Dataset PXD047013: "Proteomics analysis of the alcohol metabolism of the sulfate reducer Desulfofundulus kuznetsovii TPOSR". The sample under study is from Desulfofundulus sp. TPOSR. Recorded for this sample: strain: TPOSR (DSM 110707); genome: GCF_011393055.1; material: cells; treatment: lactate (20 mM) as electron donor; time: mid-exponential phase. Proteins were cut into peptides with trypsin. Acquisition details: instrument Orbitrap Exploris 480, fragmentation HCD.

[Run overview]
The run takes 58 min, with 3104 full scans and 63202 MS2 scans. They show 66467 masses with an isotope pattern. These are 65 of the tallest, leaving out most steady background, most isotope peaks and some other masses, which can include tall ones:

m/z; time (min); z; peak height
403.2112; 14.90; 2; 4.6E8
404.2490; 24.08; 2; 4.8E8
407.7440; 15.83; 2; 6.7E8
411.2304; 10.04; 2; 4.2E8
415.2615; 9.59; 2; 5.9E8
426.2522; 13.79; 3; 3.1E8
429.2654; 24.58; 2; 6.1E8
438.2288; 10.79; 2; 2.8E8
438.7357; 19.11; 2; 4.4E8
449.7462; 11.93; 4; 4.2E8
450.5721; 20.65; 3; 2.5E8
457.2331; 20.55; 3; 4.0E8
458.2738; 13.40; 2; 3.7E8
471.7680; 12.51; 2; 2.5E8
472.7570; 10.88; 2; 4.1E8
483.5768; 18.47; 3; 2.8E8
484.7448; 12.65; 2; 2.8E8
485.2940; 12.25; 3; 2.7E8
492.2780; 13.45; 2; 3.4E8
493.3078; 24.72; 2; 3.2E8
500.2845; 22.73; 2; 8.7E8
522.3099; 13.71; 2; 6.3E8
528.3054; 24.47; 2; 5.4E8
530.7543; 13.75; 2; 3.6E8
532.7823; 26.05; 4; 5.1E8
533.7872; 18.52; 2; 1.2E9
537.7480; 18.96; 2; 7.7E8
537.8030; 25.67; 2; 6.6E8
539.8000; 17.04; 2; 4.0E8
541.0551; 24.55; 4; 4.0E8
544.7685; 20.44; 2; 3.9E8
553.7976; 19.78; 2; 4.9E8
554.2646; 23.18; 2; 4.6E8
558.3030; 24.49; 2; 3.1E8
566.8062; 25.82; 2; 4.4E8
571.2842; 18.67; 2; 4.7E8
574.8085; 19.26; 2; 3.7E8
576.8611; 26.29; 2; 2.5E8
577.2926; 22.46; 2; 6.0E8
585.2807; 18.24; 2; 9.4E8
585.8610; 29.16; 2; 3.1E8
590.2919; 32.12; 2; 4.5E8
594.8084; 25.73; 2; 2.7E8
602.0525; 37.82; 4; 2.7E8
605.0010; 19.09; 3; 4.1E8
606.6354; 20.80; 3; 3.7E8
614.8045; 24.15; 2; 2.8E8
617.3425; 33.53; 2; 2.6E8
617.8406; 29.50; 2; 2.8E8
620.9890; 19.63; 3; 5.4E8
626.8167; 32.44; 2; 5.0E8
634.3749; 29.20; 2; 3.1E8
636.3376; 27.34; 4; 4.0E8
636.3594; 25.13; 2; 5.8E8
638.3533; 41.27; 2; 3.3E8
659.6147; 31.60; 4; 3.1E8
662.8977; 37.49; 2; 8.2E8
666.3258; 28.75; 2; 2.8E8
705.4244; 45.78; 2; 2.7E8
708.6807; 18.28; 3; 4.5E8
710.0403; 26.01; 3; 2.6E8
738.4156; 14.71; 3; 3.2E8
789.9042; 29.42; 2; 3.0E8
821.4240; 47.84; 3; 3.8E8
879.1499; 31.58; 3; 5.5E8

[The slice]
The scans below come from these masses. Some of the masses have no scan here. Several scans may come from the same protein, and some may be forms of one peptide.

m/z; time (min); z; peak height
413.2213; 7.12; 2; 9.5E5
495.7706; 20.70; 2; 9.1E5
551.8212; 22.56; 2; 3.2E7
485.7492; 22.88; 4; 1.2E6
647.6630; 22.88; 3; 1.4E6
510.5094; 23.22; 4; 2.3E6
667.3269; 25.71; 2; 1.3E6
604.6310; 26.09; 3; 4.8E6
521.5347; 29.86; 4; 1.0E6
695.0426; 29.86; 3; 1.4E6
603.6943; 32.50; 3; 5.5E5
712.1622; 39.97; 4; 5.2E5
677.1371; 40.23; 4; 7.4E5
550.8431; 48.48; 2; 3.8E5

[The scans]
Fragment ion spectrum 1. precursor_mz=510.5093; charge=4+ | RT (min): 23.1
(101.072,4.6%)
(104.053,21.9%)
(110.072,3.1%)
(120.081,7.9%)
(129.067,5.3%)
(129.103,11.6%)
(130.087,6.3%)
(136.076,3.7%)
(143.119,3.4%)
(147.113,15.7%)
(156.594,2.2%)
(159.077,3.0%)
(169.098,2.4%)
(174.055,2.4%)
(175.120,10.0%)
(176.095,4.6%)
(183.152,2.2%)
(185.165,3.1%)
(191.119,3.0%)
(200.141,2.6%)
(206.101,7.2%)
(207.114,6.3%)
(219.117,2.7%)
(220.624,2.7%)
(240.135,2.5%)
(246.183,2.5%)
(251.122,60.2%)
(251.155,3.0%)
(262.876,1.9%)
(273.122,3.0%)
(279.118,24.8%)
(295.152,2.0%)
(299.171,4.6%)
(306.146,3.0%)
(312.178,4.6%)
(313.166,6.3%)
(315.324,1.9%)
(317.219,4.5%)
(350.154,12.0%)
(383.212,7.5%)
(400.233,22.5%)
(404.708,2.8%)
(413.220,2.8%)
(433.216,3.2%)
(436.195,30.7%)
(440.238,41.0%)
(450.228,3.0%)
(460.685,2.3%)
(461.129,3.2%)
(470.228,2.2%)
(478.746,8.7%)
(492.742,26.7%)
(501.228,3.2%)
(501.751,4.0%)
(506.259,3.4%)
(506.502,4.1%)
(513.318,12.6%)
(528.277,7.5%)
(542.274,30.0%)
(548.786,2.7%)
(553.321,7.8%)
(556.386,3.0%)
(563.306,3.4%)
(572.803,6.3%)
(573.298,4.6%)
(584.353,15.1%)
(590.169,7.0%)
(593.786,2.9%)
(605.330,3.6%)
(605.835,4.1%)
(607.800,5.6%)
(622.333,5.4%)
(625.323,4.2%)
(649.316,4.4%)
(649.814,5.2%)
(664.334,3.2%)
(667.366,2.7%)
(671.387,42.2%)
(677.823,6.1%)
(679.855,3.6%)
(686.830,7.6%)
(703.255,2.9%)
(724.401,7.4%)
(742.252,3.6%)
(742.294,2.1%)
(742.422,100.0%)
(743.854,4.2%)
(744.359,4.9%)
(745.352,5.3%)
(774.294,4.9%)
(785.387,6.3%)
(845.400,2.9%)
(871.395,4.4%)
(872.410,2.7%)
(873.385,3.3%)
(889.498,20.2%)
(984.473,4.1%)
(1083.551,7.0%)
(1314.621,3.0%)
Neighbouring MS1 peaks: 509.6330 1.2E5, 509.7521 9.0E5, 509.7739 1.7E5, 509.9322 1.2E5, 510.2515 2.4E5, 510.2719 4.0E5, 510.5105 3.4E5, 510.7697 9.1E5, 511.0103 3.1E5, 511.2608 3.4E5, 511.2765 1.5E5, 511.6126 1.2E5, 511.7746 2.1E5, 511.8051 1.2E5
Hits:
1. ARYPHMDIVMTGNIGAHR (99%)
Protein: CbiX protein (SAMN02745219_00948, A0A1M6DKB4, Desulfofundulus thermosubterraneus)
Peaks accounted for: 104.05 [imm. M], 110.07 [imm. H], 136.08 [imm. Y], 156.59 [y2^2], 175.12 [y1], 220.62 [y4^2], 273.12 [int TGN], 295.15 [y2-NH3], 312.18 [y2], 313.17 [b5^2], 383.21 [y3], 404.71 [y8-NH3^2], 413.22 [y8^2], 436.20 [b7^2], 440.24 [y4], 470.23 [y9-NH3^2], 478.75 [y9^2], 492.74 [b8^2], 506.26 [precursor-NH3^4], 528.28 [y10^2], 542.27 [b9^2], 553.32 [y5], 607.80 [b10^2], 625.32 [b5], 649.32 [b11-H2O^2], 649.81 [b11-NH3^2], 667.37 [y6], 677.82 [b12-H2O^2], 686.83 [b12^2], 743.85 [b13^2], 744.36 [b13^2 isotope], 871.40 [b7], 984.47 [b8], 1083.55 [b9]

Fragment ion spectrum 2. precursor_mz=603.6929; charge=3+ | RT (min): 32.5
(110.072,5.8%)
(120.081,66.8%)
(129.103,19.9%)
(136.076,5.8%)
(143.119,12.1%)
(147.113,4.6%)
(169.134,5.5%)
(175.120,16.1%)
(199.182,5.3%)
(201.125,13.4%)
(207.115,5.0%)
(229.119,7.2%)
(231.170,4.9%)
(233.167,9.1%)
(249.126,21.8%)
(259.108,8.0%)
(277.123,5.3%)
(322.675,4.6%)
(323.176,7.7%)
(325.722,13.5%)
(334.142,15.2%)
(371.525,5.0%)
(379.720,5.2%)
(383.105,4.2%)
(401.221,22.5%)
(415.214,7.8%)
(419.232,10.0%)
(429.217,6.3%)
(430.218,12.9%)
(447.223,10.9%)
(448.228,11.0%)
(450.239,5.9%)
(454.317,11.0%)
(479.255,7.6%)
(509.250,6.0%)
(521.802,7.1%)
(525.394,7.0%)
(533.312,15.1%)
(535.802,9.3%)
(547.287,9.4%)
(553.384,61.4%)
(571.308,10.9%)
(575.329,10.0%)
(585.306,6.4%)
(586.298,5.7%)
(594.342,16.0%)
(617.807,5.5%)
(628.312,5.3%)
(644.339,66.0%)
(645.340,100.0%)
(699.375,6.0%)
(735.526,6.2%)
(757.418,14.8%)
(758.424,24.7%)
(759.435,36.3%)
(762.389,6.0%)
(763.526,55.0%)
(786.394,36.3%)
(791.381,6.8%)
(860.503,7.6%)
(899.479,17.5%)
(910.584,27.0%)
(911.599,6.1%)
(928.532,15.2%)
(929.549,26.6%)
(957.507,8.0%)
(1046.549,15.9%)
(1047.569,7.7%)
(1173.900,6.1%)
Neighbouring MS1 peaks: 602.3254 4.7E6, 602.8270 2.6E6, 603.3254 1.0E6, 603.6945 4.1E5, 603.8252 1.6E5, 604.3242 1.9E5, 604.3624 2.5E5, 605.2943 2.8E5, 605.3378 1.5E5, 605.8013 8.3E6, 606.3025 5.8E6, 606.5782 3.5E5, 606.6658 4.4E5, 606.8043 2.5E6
Hits:
1. RVVVVPLFLSQGVHMK (99%)
Protein: CbiX protein (SAMN02745219_00948, A0A1M6DKB4, Desulfofundulus thermosubterraneus)
Peaks accounted for: 110.07 [imm. H], 120.08 [imm. F], 129.10 [y1-H2O], 147.11 [y1], 325.72 [b6^2], 415.21 [y3], 450.24 [y8^2], 454.32 [b4], 553.38 [b5], 571.31 [y5], 735.53 [a7], 763.53 [b7], 786.39 [y7], 899.48 [y8], 910.58 [b8], 1046.55 [y9]
Likely interfering peptide: EFGIIPGVTDR (2+, m/z 602.33): 175.12 [y1], 334.14 [b3], 447.22 [b4], 547.29 [y5], 644.34 [y6], 757.42 [y7]

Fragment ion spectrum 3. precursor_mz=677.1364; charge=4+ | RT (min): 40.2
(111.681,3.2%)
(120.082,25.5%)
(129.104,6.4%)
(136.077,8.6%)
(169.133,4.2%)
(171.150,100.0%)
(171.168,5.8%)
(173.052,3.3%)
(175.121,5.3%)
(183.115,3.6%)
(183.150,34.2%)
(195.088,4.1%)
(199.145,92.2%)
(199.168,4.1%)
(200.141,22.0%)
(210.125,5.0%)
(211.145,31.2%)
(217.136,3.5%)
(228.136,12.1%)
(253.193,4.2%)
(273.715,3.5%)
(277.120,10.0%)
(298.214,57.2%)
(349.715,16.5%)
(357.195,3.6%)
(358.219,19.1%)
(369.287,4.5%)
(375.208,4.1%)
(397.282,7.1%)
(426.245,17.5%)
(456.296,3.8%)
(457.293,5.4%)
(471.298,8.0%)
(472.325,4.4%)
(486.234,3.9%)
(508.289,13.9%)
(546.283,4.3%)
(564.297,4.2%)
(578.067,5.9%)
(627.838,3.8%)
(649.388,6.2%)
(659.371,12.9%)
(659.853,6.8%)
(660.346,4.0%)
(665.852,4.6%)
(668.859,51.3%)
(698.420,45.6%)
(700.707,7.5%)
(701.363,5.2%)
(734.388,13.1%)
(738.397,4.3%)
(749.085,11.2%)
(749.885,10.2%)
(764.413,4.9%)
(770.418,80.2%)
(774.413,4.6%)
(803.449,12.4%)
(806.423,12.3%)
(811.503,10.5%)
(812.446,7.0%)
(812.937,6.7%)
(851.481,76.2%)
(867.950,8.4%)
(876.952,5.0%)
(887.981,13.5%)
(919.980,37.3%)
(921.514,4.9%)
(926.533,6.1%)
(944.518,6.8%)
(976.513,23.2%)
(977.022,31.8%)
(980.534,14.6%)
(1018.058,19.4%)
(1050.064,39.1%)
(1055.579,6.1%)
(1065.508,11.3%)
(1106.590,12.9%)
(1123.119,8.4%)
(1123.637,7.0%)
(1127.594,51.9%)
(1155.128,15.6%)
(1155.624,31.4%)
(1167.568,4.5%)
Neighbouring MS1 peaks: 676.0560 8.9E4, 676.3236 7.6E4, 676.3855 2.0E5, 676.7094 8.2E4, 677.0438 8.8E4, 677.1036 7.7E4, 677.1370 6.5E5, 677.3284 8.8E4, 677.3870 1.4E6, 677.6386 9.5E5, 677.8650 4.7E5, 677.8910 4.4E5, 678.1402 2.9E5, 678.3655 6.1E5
Hits:
1. VVVVPLFLSQGVHM[Oxidation]KEDIPEILAR (99%)
Protein: CbiX protein (SAMN02745219_00948, A0A1M6DKB4, Desulfofundulus thermosubterraneus)
Peaks accounted for: 120.08 [imm. F], 171.15 [a2], 175.12 [y1], 183.15 [int PL-CO], 199.15 [b2], 211.15 [int PL], 298.21 [b3], 349.72 [y6^2], 369.29 [a4], 397.28 [b4], 471.30 [int PLFL], 472.33 [y4], 665.85 [y11^2], 698.42 [y6], 734.39 [y12^2], 770.42 [y20^3], 803.45 [y21^3], 811.50 [y7], 867.95 [y15-NH3^2], 887.98 [y16-CH4SO^2], 919.98 [y16^2], 926.53 [y8], 944.52 [y17-CH4SO^2], 976.51 [y17^2], 977.02 [y17^2 isotope], 1018.06 [y18-CH4SO^2], 1050.06 [y18^2], 1055.58 [y9], 1106.59 [y19^2], 1123.12 [y20-CH4SO^2], 1155.13 [y20^2], 1155.62 [y20^2 isotope]

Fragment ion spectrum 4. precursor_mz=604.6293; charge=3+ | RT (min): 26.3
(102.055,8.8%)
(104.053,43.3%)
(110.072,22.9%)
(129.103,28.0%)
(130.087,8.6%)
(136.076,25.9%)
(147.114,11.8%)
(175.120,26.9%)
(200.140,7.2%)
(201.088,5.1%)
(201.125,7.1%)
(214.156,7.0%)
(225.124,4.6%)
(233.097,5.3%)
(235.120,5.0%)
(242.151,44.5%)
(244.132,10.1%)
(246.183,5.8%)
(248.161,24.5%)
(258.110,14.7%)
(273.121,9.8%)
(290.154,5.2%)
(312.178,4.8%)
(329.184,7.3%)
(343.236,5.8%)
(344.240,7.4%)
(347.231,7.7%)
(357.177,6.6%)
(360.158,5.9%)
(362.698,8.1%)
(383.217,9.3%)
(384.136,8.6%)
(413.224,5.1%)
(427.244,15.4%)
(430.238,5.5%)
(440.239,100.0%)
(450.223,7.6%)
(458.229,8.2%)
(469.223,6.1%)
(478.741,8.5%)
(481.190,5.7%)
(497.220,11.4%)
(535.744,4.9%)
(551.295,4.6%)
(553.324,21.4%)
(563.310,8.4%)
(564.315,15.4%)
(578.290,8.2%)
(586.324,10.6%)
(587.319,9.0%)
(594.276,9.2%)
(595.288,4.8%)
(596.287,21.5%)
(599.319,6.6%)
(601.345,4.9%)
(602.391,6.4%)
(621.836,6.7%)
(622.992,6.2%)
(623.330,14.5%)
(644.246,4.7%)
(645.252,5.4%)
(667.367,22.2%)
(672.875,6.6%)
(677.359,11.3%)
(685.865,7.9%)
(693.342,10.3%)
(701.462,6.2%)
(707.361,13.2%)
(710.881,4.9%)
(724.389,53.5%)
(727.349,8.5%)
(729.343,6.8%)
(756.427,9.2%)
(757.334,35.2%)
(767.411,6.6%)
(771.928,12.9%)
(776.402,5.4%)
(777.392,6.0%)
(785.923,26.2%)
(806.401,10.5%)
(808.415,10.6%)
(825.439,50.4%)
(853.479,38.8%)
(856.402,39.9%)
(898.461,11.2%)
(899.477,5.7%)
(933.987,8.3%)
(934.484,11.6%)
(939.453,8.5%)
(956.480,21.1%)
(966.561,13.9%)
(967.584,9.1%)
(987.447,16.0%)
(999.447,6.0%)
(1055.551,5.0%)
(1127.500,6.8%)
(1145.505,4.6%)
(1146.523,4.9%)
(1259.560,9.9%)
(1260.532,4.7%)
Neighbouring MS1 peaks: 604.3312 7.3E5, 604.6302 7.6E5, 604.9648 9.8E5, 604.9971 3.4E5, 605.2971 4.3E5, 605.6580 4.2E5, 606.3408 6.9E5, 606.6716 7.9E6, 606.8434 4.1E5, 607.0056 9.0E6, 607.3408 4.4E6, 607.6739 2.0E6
Relative to scan 1, the neutral mass is about 227.14 Da lighter. Recurring here: scan 1's y1, y2, y3, y4, y5, y6, y8^2 and y9^2. Moved by the same mass: that scan's b7 to 644.25 (b5 here), b8 to 757.33 (b6 here), b9 to 856.40 (b7 here).
Hits:
1. YPHMDIVMTGNIGAHR (99%)
Protein: CbiX protein (SAMN02745219_00948, A0A1M6DKB4, Desulfofundulus thermosubterraneus)
Peaks accounted for: 104.05 [imm. M], 110.07 [imm. H], 136.08 [imm. Y], 175.12 [y1], 233.10 [int MT], 235.12 [int PH], 242.15 [int IGA], 273.12 [int TGN], 312.18 [y2], 360.16 [int MDI], 362.70 [y7^2], 383.22 [y3], 384.14 [int HMD], 413.22 [y8^2], 440.24 [y4], 478.74 [y9^2], 481.19 [int PHMD], 497.22 [int HMDI], 535.74 [b9-H2O^2], 553.32 [y5], 594.28 [int PHMDI], 644.25 [b5], 667.37 [y6], 693.34 [int PHMDIV], 707.36 [y7-NH3], 724.39 [y7], 729.34 [a6], 757.33 [b6], 808.42 [y8-NH3], 825.44 [y8], 856.40 [b7], 939.45 [y9-NH3], 956.48 [y9], 987.45 [b8], 1055.55 [y10], 1127.50 [b10-H2O], 1145.51 [b10], 1259.56 [b11]

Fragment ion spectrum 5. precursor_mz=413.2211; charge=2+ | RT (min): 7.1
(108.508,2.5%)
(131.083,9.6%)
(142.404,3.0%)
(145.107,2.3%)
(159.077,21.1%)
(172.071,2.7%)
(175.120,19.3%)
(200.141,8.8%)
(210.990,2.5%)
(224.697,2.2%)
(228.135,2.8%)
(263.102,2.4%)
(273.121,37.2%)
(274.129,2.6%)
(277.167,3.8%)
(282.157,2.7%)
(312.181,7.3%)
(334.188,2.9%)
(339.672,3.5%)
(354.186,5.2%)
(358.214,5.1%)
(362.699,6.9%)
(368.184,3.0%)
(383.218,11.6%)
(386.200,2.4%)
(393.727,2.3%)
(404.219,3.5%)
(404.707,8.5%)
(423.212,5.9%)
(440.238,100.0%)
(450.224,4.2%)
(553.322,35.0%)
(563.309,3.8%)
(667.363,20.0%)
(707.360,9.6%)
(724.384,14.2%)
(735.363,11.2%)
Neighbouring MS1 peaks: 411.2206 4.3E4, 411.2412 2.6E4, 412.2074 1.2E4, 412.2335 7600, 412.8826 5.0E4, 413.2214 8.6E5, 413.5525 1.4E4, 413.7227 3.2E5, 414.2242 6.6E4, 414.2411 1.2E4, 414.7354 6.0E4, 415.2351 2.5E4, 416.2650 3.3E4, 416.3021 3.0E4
Compared with scan 4, the neutral mass is about 986.44 Da lighter. Shared peaks include scan 4's y1, y2, y3, y4, y5, y6, y7 and y7^2. Shifted by that mass: that scan's b11 to 273.12 (b3 here).
Hits:
1. TGNIGAHR (99%)
Protein: CbiX protein (SAMN02745219_00948, A0A1M6DKB4, Desulfofundulus thermosubterraneus)
Peaks accounted for: 131.08 [a2], 159.08 [b2], 172.07 [int GN], 175.12 [y1], 200.14 [int NI-CO], 228.14 [int NI], 273.12 [b3], 277.17 [y5^2], 312.18 [y2], 334.19 [y6^2], 354.19 [y7-NH3^2], 362.70 [y7^2], 383.22 [y3], 386.20 [b4], 404.22 [precursor-H2O^2], 404.71 [precursor-NH3^2], 423.21 [y4-NH3], 440.24 [y4], 553.32 [y5], 667.36 [y6], 707.36 [y7-NH3], 724.38 [y7]

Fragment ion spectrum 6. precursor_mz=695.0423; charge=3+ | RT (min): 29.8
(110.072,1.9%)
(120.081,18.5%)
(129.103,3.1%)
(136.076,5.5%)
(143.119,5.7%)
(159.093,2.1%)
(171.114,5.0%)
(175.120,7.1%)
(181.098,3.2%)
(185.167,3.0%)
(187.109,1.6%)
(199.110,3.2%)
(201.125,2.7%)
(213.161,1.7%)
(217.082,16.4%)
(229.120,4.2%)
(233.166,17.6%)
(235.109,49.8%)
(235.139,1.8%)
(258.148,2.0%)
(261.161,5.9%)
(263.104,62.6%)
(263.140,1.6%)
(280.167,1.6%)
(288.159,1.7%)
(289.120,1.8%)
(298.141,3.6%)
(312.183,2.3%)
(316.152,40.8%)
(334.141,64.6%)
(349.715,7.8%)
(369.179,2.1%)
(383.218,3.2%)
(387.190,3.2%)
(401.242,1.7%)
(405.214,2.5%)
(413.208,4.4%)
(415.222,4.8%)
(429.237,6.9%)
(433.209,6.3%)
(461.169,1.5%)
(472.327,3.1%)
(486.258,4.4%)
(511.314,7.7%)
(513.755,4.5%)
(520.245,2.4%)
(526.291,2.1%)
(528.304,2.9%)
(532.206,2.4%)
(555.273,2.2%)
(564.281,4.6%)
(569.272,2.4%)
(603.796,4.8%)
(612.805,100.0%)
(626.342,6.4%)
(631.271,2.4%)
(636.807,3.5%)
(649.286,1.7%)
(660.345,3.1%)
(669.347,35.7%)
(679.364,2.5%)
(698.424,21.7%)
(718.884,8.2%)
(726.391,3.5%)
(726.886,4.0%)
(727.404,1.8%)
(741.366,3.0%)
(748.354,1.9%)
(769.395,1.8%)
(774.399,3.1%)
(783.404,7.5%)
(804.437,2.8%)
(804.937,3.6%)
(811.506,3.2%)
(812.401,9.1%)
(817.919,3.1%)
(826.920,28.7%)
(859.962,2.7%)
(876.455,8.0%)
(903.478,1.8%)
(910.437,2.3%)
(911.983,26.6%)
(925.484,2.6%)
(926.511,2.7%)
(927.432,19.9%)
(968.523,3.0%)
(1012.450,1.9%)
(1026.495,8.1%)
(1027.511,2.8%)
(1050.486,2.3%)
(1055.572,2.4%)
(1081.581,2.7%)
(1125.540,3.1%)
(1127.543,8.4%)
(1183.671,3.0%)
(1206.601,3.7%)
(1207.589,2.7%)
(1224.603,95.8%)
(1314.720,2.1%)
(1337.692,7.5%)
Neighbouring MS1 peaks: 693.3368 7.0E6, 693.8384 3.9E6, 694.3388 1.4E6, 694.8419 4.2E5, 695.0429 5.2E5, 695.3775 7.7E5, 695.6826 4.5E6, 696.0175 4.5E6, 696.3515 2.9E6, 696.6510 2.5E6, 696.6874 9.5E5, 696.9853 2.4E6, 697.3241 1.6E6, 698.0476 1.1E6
Relative to scan 3, the neutral mass is about 622.41 Da lighter. Shared peaks include that scan's y1, y4, y6, y6^2, y7 and y9.
Hits:
1. FLSQGVHMKEDIPEILAR (98%)
Protein: CbiX protein (SAMN02745219_00948, A0A1M6DKB4, Desulfofundulus thermosubterraneus)
Peaks accounted for: 110.07 [imm. H], 120.08 [imm. F], 175.12 [y1], 233.17 [a2], 261.16 [b2], 349.72 [y6^2], 472.33 [y4], 636.81 [b11^2], 698.42 [y6], 726.39 [y12^2], 804.44 [y14^2], 804.94 [y14^2 isotope], 811.51 [y7], 903.48 [y16-NH3^2], 911.98 [y16^2], 968.52 [y17^2], 1055.57 [y9], 1183.67 [y10], 1314.72 [y11]

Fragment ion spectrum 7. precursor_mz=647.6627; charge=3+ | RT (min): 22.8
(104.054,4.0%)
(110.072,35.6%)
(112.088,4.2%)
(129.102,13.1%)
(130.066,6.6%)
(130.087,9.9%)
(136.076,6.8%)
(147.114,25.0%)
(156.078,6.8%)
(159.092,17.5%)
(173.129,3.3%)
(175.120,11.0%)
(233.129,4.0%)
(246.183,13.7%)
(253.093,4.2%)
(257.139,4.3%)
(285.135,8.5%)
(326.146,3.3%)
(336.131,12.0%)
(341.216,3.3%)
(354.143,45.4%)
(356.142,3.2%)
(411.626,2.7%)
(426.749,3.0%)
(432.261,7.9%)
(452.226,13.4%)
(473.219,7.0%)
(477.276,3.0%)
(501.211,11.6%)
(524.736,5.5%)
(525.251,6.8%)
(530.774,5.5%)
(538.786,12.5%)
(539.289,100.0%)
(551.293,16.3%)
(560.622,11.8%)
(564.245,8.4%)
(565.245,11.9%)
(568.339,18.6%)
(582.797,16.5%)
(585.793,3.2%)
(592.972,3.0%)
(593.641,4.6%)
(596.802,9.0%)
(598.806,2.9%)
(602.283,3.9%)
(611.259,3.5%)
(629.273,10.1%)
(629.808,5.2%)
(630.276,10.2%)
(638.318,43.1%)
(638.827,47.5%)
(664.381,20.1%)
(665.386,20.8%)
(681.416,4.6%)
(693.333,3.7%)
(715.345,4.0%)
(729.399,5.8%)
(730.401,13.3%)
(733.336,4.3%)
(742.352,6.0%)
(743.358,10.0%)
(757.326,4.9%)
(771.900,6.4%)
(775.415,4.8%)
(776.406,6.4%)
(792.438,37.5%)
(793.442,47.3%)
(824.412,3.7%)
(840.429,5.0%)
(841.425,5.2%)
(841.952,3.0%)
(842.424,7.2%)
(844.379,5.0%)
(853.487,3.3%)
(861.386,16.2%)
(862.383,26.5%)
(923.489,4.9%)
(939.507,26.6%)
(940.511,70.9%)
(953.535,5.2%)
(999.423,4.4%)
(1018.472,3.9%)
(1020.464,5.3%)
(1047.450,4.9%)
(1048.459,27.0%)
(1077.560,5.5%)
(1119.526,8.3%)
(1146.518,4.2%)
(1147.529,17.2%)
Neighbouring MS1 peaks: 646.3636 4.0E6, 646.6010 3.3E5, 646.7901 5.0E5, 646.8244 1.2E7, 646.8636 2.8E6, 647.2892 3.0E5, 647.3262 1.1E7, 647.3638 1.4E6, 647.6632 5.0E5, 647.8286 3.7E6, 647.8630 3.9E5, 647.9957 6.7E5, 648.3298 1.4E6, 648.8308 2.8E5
Hits:
1. YPHMDIVMTGNIGAHRK with an M+1 precursor (99%)
Protein: CbiX protein (SAMN02745219_00948, A0A1M6DKB4, Desulfofundulus thermosubterraneus)
Peaks accounted for: 104.05 [imm. M], 110.07 [imm. H], 112.09 [imm. R-NH3], 129.10 [y1-H2O], 130.09 [y1-NH3], 136.08 [imm. Y], 147.11 [y1], 233.13 [a2], 341.22 [y6^2], 426.75 [y8^2], 477.28 [y9^2], 560.62 [y15^3], 564.25 [b10-H2O^2], 568.34 [y5], 592.97 [y16^3], 630.28 [b11^2], 664.38 [y6-NH3], 665.39 [y6-NH3 isotope], 681.42 [y6], 715.35 [b13^2], 742.35 [b14-NH3^2], 757.33 [b6], 771.90 [y14^2], 840.43 [y15^2], 953.54 [y9]

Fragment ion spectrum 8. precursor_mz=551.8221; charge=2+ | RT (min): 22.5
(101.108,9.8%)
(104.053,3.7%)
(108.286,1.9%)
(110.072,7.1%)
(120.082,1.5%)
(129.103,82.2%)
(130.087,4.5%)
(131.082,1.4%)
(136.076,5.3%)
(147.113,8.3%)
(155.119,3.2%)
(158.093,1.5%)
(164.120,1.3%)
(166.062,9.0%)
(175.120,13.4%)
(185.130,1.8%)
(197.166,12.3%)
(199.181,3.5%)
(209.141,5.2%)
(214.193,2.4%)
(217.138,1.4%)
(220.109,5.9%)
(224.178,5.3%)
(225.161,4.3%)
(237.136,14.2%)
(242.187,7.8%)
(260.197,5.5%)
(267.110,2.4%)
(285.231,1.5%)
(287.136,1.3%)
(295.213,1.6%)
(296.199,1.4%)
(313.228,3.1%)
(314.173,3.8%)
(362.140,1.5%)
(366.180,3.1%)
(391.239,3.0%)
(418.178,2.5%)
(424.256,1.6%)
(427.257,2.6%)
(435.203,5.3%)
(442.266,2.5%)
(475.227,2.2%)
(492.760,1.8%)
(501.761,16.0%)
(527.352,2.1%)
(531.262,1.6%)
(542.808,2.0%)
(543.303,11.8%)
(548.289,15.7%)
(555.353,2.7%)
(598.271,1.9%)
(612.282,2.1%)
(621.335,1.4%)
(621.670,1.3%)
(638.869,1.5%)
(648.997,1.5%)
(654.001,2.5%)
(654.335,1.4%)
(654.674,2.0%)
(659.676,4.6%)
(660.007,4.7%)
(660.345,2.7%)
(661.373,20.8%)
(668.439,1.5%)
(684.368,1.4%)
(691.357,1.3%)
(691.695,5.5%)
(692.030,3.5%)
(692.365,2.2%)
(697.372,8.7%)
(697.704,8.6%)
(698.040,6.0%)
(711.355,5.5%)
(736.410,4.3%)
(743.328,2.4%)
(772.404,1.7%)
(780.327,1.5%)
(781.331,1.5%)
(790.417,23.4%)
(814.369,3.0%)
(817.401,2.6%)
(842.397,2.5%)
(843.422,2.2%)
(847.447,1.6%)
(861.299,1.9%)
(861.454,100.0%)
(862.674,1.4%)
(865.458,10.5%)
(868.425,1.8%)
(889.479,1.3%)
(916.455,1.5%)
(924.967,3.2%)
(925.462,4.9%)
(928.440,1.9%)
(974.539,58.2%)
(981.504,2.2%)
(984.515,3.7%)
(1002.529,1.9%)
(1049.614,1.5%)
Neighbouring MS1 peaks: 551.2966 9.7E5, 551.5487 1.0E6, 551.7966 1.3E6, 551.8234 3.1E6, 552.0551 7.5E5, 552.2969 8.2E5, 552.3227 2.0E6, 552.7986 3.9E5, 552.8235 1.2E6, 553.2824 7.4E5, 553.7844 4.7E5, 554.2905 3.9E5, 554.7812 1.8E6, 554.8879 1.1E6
Hits:
1. KLAEIIMER (99%)
Protein: CbiX protein (SAMN02745219_00948, A0A1M6DKB4, Desulfofundulus thermosubterraneus)
Peaks accounted for: 101.11 [a1], 104.05 [imm. M], 158.09 [y1-NH3], 175.12 [y1], 185.13 [int LA], 214.19 [a2], 224.18 [b2-H2O], 225.16 [b2-NH3], 242.19 [b2], 285.23 [a3], 287.14 [y2-NH3], 295.21 [b3-H2O], 296.20 [b3-NH3], 313.23 [b3], 314.17 [int LAE], 391.24 [b7-H2O^2], 418.18 [y3-NH3], 424.26 [b4-H2O], 427.26 [int LAEI], 435.20 [y3], 442.27 [b4], 531.26 [y4-NH3], 543.30 [precursor-NH3^2], 548.29 [y4], 555.35 [b5], 661.37 [y5], 668.44 [b6], 772.40 [y6-H2O], 790.42 [y6], 861.45 [y7], 974.54 [y8]

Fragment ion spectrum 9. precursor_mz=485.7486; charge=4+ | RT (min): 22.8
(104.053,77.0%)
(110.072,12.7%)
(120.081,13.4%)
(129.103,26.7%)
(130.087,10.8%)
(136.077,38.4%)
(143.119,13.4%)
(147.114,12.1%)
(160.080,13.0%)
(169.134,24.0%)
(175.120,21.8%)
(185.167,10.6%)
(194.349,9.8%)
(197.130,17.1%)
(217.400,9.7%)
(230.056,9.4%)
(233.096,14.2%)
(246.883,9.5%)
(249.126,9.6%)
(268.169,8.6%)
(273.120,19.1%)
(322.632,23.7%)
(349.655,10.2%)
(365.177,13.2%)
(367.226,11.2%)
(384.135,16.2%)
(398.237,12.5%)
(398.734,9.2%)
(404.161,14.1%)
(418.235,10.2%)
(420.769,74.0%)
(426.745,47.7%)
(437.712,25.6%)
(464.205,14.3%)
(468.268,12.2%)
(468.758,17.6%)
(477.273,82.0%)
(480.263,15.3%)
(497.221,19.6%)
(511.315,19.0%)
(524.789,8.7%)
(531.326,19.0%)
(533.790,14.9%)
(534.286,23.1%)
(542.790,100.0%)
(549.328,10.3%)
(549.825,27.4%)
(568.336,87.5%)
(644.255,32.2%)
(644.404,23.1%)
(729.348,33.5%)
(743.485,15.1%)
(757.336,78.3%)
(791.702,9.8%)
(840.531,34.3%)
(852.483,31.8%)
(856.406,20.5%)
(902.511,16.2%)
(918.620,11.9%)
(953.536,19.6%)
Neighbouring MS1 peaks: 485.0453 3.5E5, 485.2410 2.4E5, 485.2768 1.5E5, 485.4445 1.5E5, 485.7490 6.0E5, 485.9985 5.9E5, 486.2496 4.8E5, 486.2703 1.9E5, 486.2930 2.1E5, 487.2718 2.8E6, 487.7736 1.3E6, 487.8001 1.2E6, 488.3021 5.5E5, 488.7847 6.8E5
Compared with scan 4, the neutral mass is about 128.10 Da heavier. The peaks in common include that scan's b5, b6 and b7. Shifted by that mass, divided by the ion's charge: that scan's y3 to 511.32 (y4 here), y4 to 568.34 (y5 here), y7 to 852.48 (y8 here), y7^2 to 426.75 (y8^2 here), y8 to 953.54 (y9 here).
Hits:
1. YPHMDIVMTGNIGAHRK (99%)
Protein: CbiX protein (SAMN02745219_00948, A0A1M6DKB4, Desulfofundulus thermosubterraneus)
Peaks accounted for: 104.05 [imm. M], 110.07 [imm. H], 129.10 [y1-H2O], 130.09 [y1-NH3], 136.08 [imm. Y], 147.11 [y1], 233.10 [int MT], 273.12 [int TGN], 322.63 [b5^2], 384.14 [int HMD], 398.24 [y7^2], 404.16 [int MTGN], 418.24 [y8-NH3^2], 426.75 [y8^2], 468.27 [y9-H2O^2], 468.76 [y9-NH3^2], 477.27 [y9^2], 497.22 [int HMDI], 511.32 [y4], 533.79 [y10-H2O^2], 534.29 [y10-NH3^2], 542.79 [y10^2], 568.34 [y5], 644.26 [b5], 729.35 [a6], 757.34 [b6], 852.48 [y8], 856.41 [b7], 953.54 [y9]

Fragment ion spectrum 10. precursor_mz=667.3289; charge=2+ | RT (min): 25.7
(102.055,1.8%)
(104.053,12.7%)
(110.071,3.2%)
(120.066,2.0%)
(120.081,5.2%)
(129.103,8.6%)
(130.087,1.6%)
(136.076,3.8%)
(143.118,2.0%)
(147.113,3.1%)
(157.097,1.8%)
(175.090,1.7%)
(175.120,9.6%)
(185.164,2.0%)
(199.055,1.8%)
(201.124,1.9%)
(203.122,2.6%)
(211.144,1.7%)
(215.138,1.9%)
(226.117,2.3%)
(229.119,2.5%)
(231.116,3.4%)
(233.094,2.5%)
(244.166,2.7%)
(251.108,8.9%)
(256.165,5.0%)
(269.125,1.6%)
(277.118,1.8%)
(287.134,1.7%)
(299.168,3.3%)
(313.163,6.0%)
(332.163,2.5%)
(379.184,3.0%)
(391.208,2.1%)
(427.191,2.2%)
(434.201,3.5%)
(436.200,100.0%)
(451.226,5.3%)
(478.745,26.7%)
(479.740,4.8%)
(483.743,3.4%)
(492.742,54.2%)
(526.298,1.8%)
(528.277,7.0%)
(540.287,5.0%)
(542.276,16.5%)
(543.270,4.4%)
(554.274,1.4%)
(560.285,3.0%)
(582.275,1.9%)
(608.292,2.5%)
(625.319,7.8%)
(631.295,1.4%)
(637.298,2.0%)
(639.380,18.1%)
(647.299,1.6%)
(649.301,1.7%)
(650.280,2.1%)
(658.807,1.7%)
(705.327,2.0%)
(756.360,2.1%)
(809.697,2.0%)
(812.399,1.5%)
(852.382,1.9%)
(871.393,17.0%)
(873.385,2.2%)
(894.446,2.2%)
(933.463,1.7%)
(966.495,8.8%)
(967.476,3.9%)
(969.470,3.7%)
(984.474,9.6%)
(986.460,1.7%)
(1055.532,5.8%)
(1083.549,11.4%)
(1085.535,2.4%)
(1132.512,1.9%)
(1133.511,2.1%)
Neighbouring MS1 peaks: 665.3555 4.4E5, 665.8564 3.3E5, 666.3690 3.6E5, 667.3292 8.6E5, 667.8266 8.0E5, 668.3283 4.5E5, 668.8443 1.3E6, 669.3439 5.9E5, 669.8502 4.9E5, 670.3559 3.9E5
Against scan 1, the neutral mass is about 705.36 Da lighter. Shared peaks include that scan's b5, b5^2, b7, b7^2, b8, b8^2, b9 and b9^2.
Hits:
1. ARYPHMDIVMT (99%)
Protein: CbiX protein (SAMN02745219_00948, A0A1M6DKB4, Desulfofundulus thermosubterraneus)
Peaks accounted for: 102.06 [y1-H2O], 104.05 [imm. M], 110.07 [imm. H], 120.07 [y1], 136.08 [imm. Y], 201.12 [int DI-CO], 203.12 [int VM-CO], 229.12 [int DI], 231.12 [int VM], 233.09 [y2-H2O], 251.11 [y2], 313.16 [b5^2], 332.16 [y3-H2O], 391.21 [b3], 427.19 [b7-H2O^2], 436.20 [b7^2], 483.74 [b8-H2O^2], 492.74 [b8^2], 542.28 [b9^2], 560.29 [y5-H2O], 608.29 [b5-NH3], 625.32 [b5], 658.81 [precursor-NH3^2], 756.36 [b6], 871.39 [b7], 984.47 [b8], 1083.55 [b9]

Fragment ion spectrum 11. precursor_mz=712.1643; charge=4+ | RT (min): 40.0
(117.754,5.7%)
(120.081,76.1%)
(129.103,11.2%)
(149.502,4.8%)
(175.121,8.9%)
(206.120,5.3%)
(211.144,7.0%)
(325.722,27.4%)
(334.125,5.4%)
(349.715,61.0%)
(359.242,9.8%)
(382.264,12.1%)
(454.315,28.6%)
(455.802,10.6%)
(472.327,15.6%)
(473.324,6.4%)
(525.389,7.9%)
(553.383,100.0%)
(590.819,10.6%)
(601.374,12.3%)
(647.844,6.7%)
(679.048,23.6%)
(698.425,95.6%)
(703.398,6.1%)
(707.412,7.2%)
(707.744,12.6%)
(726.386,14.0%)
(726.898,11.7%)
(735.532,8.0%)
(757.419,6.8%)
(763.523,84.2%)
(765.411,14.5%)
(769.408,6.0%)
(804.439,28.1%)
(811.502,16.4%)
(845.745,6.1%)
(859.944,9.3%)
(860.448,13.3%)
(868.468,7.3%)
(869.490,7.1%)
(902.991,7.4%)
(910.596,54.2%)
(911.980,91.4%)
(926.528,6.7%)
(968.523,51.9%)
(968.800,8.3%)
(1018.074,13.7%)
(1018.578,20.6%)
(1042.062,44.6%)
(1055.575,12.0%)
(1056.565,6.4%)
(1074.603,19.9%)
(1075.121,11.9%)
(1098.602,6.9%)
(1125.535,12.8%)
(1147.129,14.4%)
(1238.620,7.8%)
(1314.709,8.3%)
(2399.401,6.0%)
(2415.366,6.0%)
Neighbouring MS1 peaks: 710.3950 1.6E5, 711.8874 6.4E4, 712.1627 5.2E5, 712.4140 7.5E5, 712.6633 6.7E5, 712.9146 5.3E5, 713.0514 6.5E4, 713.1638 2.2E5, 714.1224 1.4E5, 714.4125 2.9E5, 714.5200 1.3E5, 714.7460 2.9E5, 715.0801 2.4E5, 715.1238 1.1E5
Compared with scan 6, this peptide measures about 762.52 Da heavier. Recurring here: scan 6's y6^2, y7, y9, y11, y12^2, y14^2, y16^2 and y17^2. Moved by the same mass, divided by the ion's charge: scan 6's b11^2 to 1018.07 (b18^2 here).
Hits:
1. RVVVVPLFLSQGVHMKEDIPEILAR (99%)
Protein: CbiX protein (SAMN02745219_00948, A0A1M6DKB4, Desulfofundulus thermosubterraneus)
Peaks accounted for: 120.08 [b2-NH3^2], 175.12 [y1], 211.14 [int PL], 325.72 [b6^2], 349.72 [y6^2], 359.24 [y3], 382.26 [b7^2], 454.32 [b4], 455.80 [b8^2], 472.33 [y4], 525.39 [a5], 553.38 [b5], 601.37 [y5], 679.05 [b18^3], 698.43 [y6], 726.39 [y12^2], 735.53 [a7], 763.52 [b7], 804.44 [y14^2], 811.50 [y7], 859.94 [y15-NH3^2], 860.45 [y15-NH3^2 isotope], 868.47 [y15^2], 902.99 [y16-H2O^2], 910.60 [b8], 911.98 [y16^2], 926.53 [y8], 968.52 [y17^2], 1018.07 [b18^2], 1018.58 [b18^2 isotope], 1042.06 [y18^2], 1055.58 [y9], 1074.60 [b19^2], 1098.60 [y19^2], 1147.13 [y20^2], 1314.71 [y11]

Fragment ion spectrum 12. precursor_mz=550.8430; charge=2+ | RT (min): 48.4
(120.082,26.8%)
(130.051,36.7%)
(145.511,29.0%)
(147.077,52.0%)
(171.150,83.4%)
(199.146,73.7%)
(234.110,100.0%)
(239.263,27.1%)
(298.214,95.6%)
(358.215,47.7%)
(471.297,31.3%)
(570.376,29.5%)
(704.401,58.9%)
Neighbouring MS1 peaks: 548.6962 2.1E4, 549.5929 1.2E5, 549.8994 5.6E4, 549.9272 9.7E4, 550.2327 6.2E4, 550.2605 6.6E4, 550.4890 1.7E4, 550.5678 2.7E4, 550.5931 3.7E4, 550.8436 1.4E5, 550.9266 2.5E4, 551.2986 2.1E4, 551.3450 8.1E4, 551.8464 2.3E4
Hits:
1. VVVVPLFLSQ (99%)
Protein: CbiX protein (SAMN02745219_00948, A0A1M6DKB4, Desulfofundulus thermosubterraneus)
Peaks accounted for: 120.08 [imm. F], 130.05 [y1-NH3], 147.08 [y1], 171.15 [a2], 199.15 [b2], 234.11 [y2], 298.21 [b3], 358.22 [int PLF], 471.30 [int PLFL], 704.40 [y6]

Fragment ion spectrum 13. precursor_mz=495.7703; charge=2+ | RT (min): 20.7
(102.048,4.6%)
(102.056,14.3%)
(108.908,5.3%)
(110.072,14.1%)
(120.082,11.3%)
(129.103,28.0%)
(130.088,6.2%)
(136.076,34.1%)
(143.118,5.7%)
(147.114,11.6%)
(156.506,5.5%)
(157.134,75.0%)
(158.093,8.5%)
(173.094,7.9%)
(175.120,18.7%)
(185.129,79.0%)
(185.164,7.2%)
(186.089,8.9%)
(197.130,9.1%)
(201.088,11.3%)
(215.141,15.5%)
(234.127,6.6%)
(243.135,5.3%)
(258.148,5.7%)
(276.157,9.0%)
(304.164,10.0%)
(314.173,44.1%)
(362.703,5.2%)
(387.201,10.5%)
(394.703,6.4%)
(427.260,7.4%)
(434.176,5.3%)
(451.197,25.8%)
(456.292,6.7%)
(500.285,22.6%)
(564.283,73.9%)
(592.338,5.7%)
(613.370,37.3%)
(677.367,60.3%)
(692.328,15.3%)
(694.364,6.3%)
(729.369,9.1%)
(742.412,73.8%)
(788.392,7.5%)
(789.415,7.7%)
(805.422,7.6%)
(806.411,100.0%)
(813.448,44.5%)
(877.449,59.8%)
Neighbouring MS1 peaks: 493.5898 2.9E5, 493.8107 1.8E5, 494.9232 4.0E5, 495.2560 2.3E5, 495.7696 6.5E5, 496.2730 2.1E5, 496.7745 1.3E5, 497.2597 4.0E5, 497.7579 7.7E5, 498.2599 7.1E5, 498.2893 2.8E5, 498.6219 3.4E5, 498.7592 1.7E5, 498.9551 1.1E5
Hits:
1. LAEIIM[Oxidation]ER (99%)
Protein: CbiX protein (SAMN02745219_00948, A0A1M6DKB4, Desulfofundulus thermosubterraneus)
Peaks accounted for: 102.06 [imm. E], 157.13 [a2], 158.09 [y1-NH3], 173.09 [int AE-CO], 175.12 [y1], 185.13 [b2], 201.09 [int AE], 215.14 [int EI-CO], 243.14 [int EI], 304.16 [y2], 314.17 [b3], 387.20 [y3-CH4SO], 394.70 [y6-H2O^2], 427.26 [b4], 434.18 [y3-NH3], 451.20 [y3], 500.29 [y4-CH4SO], 564.28 [y4], 613.37 [y5-CH4SO], 677.37 [y5], 742.41 [y6-CH4SO], 788.39 [y6-H2O], 806.41 [y6], 813.45 [y7-CH4SO], 877.45 [y7]

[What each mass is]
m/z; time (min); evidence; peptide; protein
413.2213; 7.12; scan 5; TGNIGAHR; CbiX protein (A0A1M6DKB4)
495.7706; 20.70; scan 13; LAEIIM[Oxidation]ER; CbiX protein (A0A1M6DKB4)
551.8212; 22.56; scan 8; KLAEIIMER; CbiX protein (A0A1M6DKB4)
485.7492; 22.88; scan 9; YPHMDIVMTGNIGAHRK; CbiX protein (A0A1M6DKB4)
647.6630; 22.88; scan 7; YPHMDIVMTGNIGAHRK with an M+1 precursor; CbiX protein (A0A1M6DKB4)
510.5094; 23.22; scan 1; ARYPHMDIVMTGNIGAHR; CbiX protein (A0A1M6DKB4)
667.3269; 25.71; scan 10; ARYPHMDIVMT; CbiX protein (A0A1M6DKB4)
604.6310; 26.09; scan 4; YPHMDIVMTGNIGAHR; CbiX protein (A0A1M6DKB4)
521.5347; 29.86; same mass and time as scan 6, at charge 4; FLSQGVHMKEDIPEILAR; CbiX protein (A0A1M6DKB4)
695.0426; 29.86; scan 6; FLSQGVHMKEDIPEILAR; CbiX protein (A0A1M6DKB4)
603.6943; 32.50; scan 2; RVVVVPLFLSQGVHMK; CbiX protein (A0A1M6DKB4)
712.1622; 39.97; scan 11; RVVVVPLFLSQGVHMKEDIPEILAR; CbiX protein (A0A1M6DKB4)
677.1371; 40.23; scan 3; VVVVPLFLSQGVHM[Oxidation]KEDIPEILAR; CbiX protein (A0A1M6DKB4)
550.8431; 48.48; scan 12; VVVVPLFLSQ; CbiX protein (A0A1M6DKB4)

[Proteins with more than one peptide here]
- Scans 1, 2, 3, 4, 5, 6, 7, 8, 9, 10, 11, 12 and 13: 12 peptides of CbiX protein (SAMN02745219_00948, A0A1M6DKB4, Desulfofundulus thermosubterraneus). These scans cover residues 63-87 and 90-116 of its 128 residues.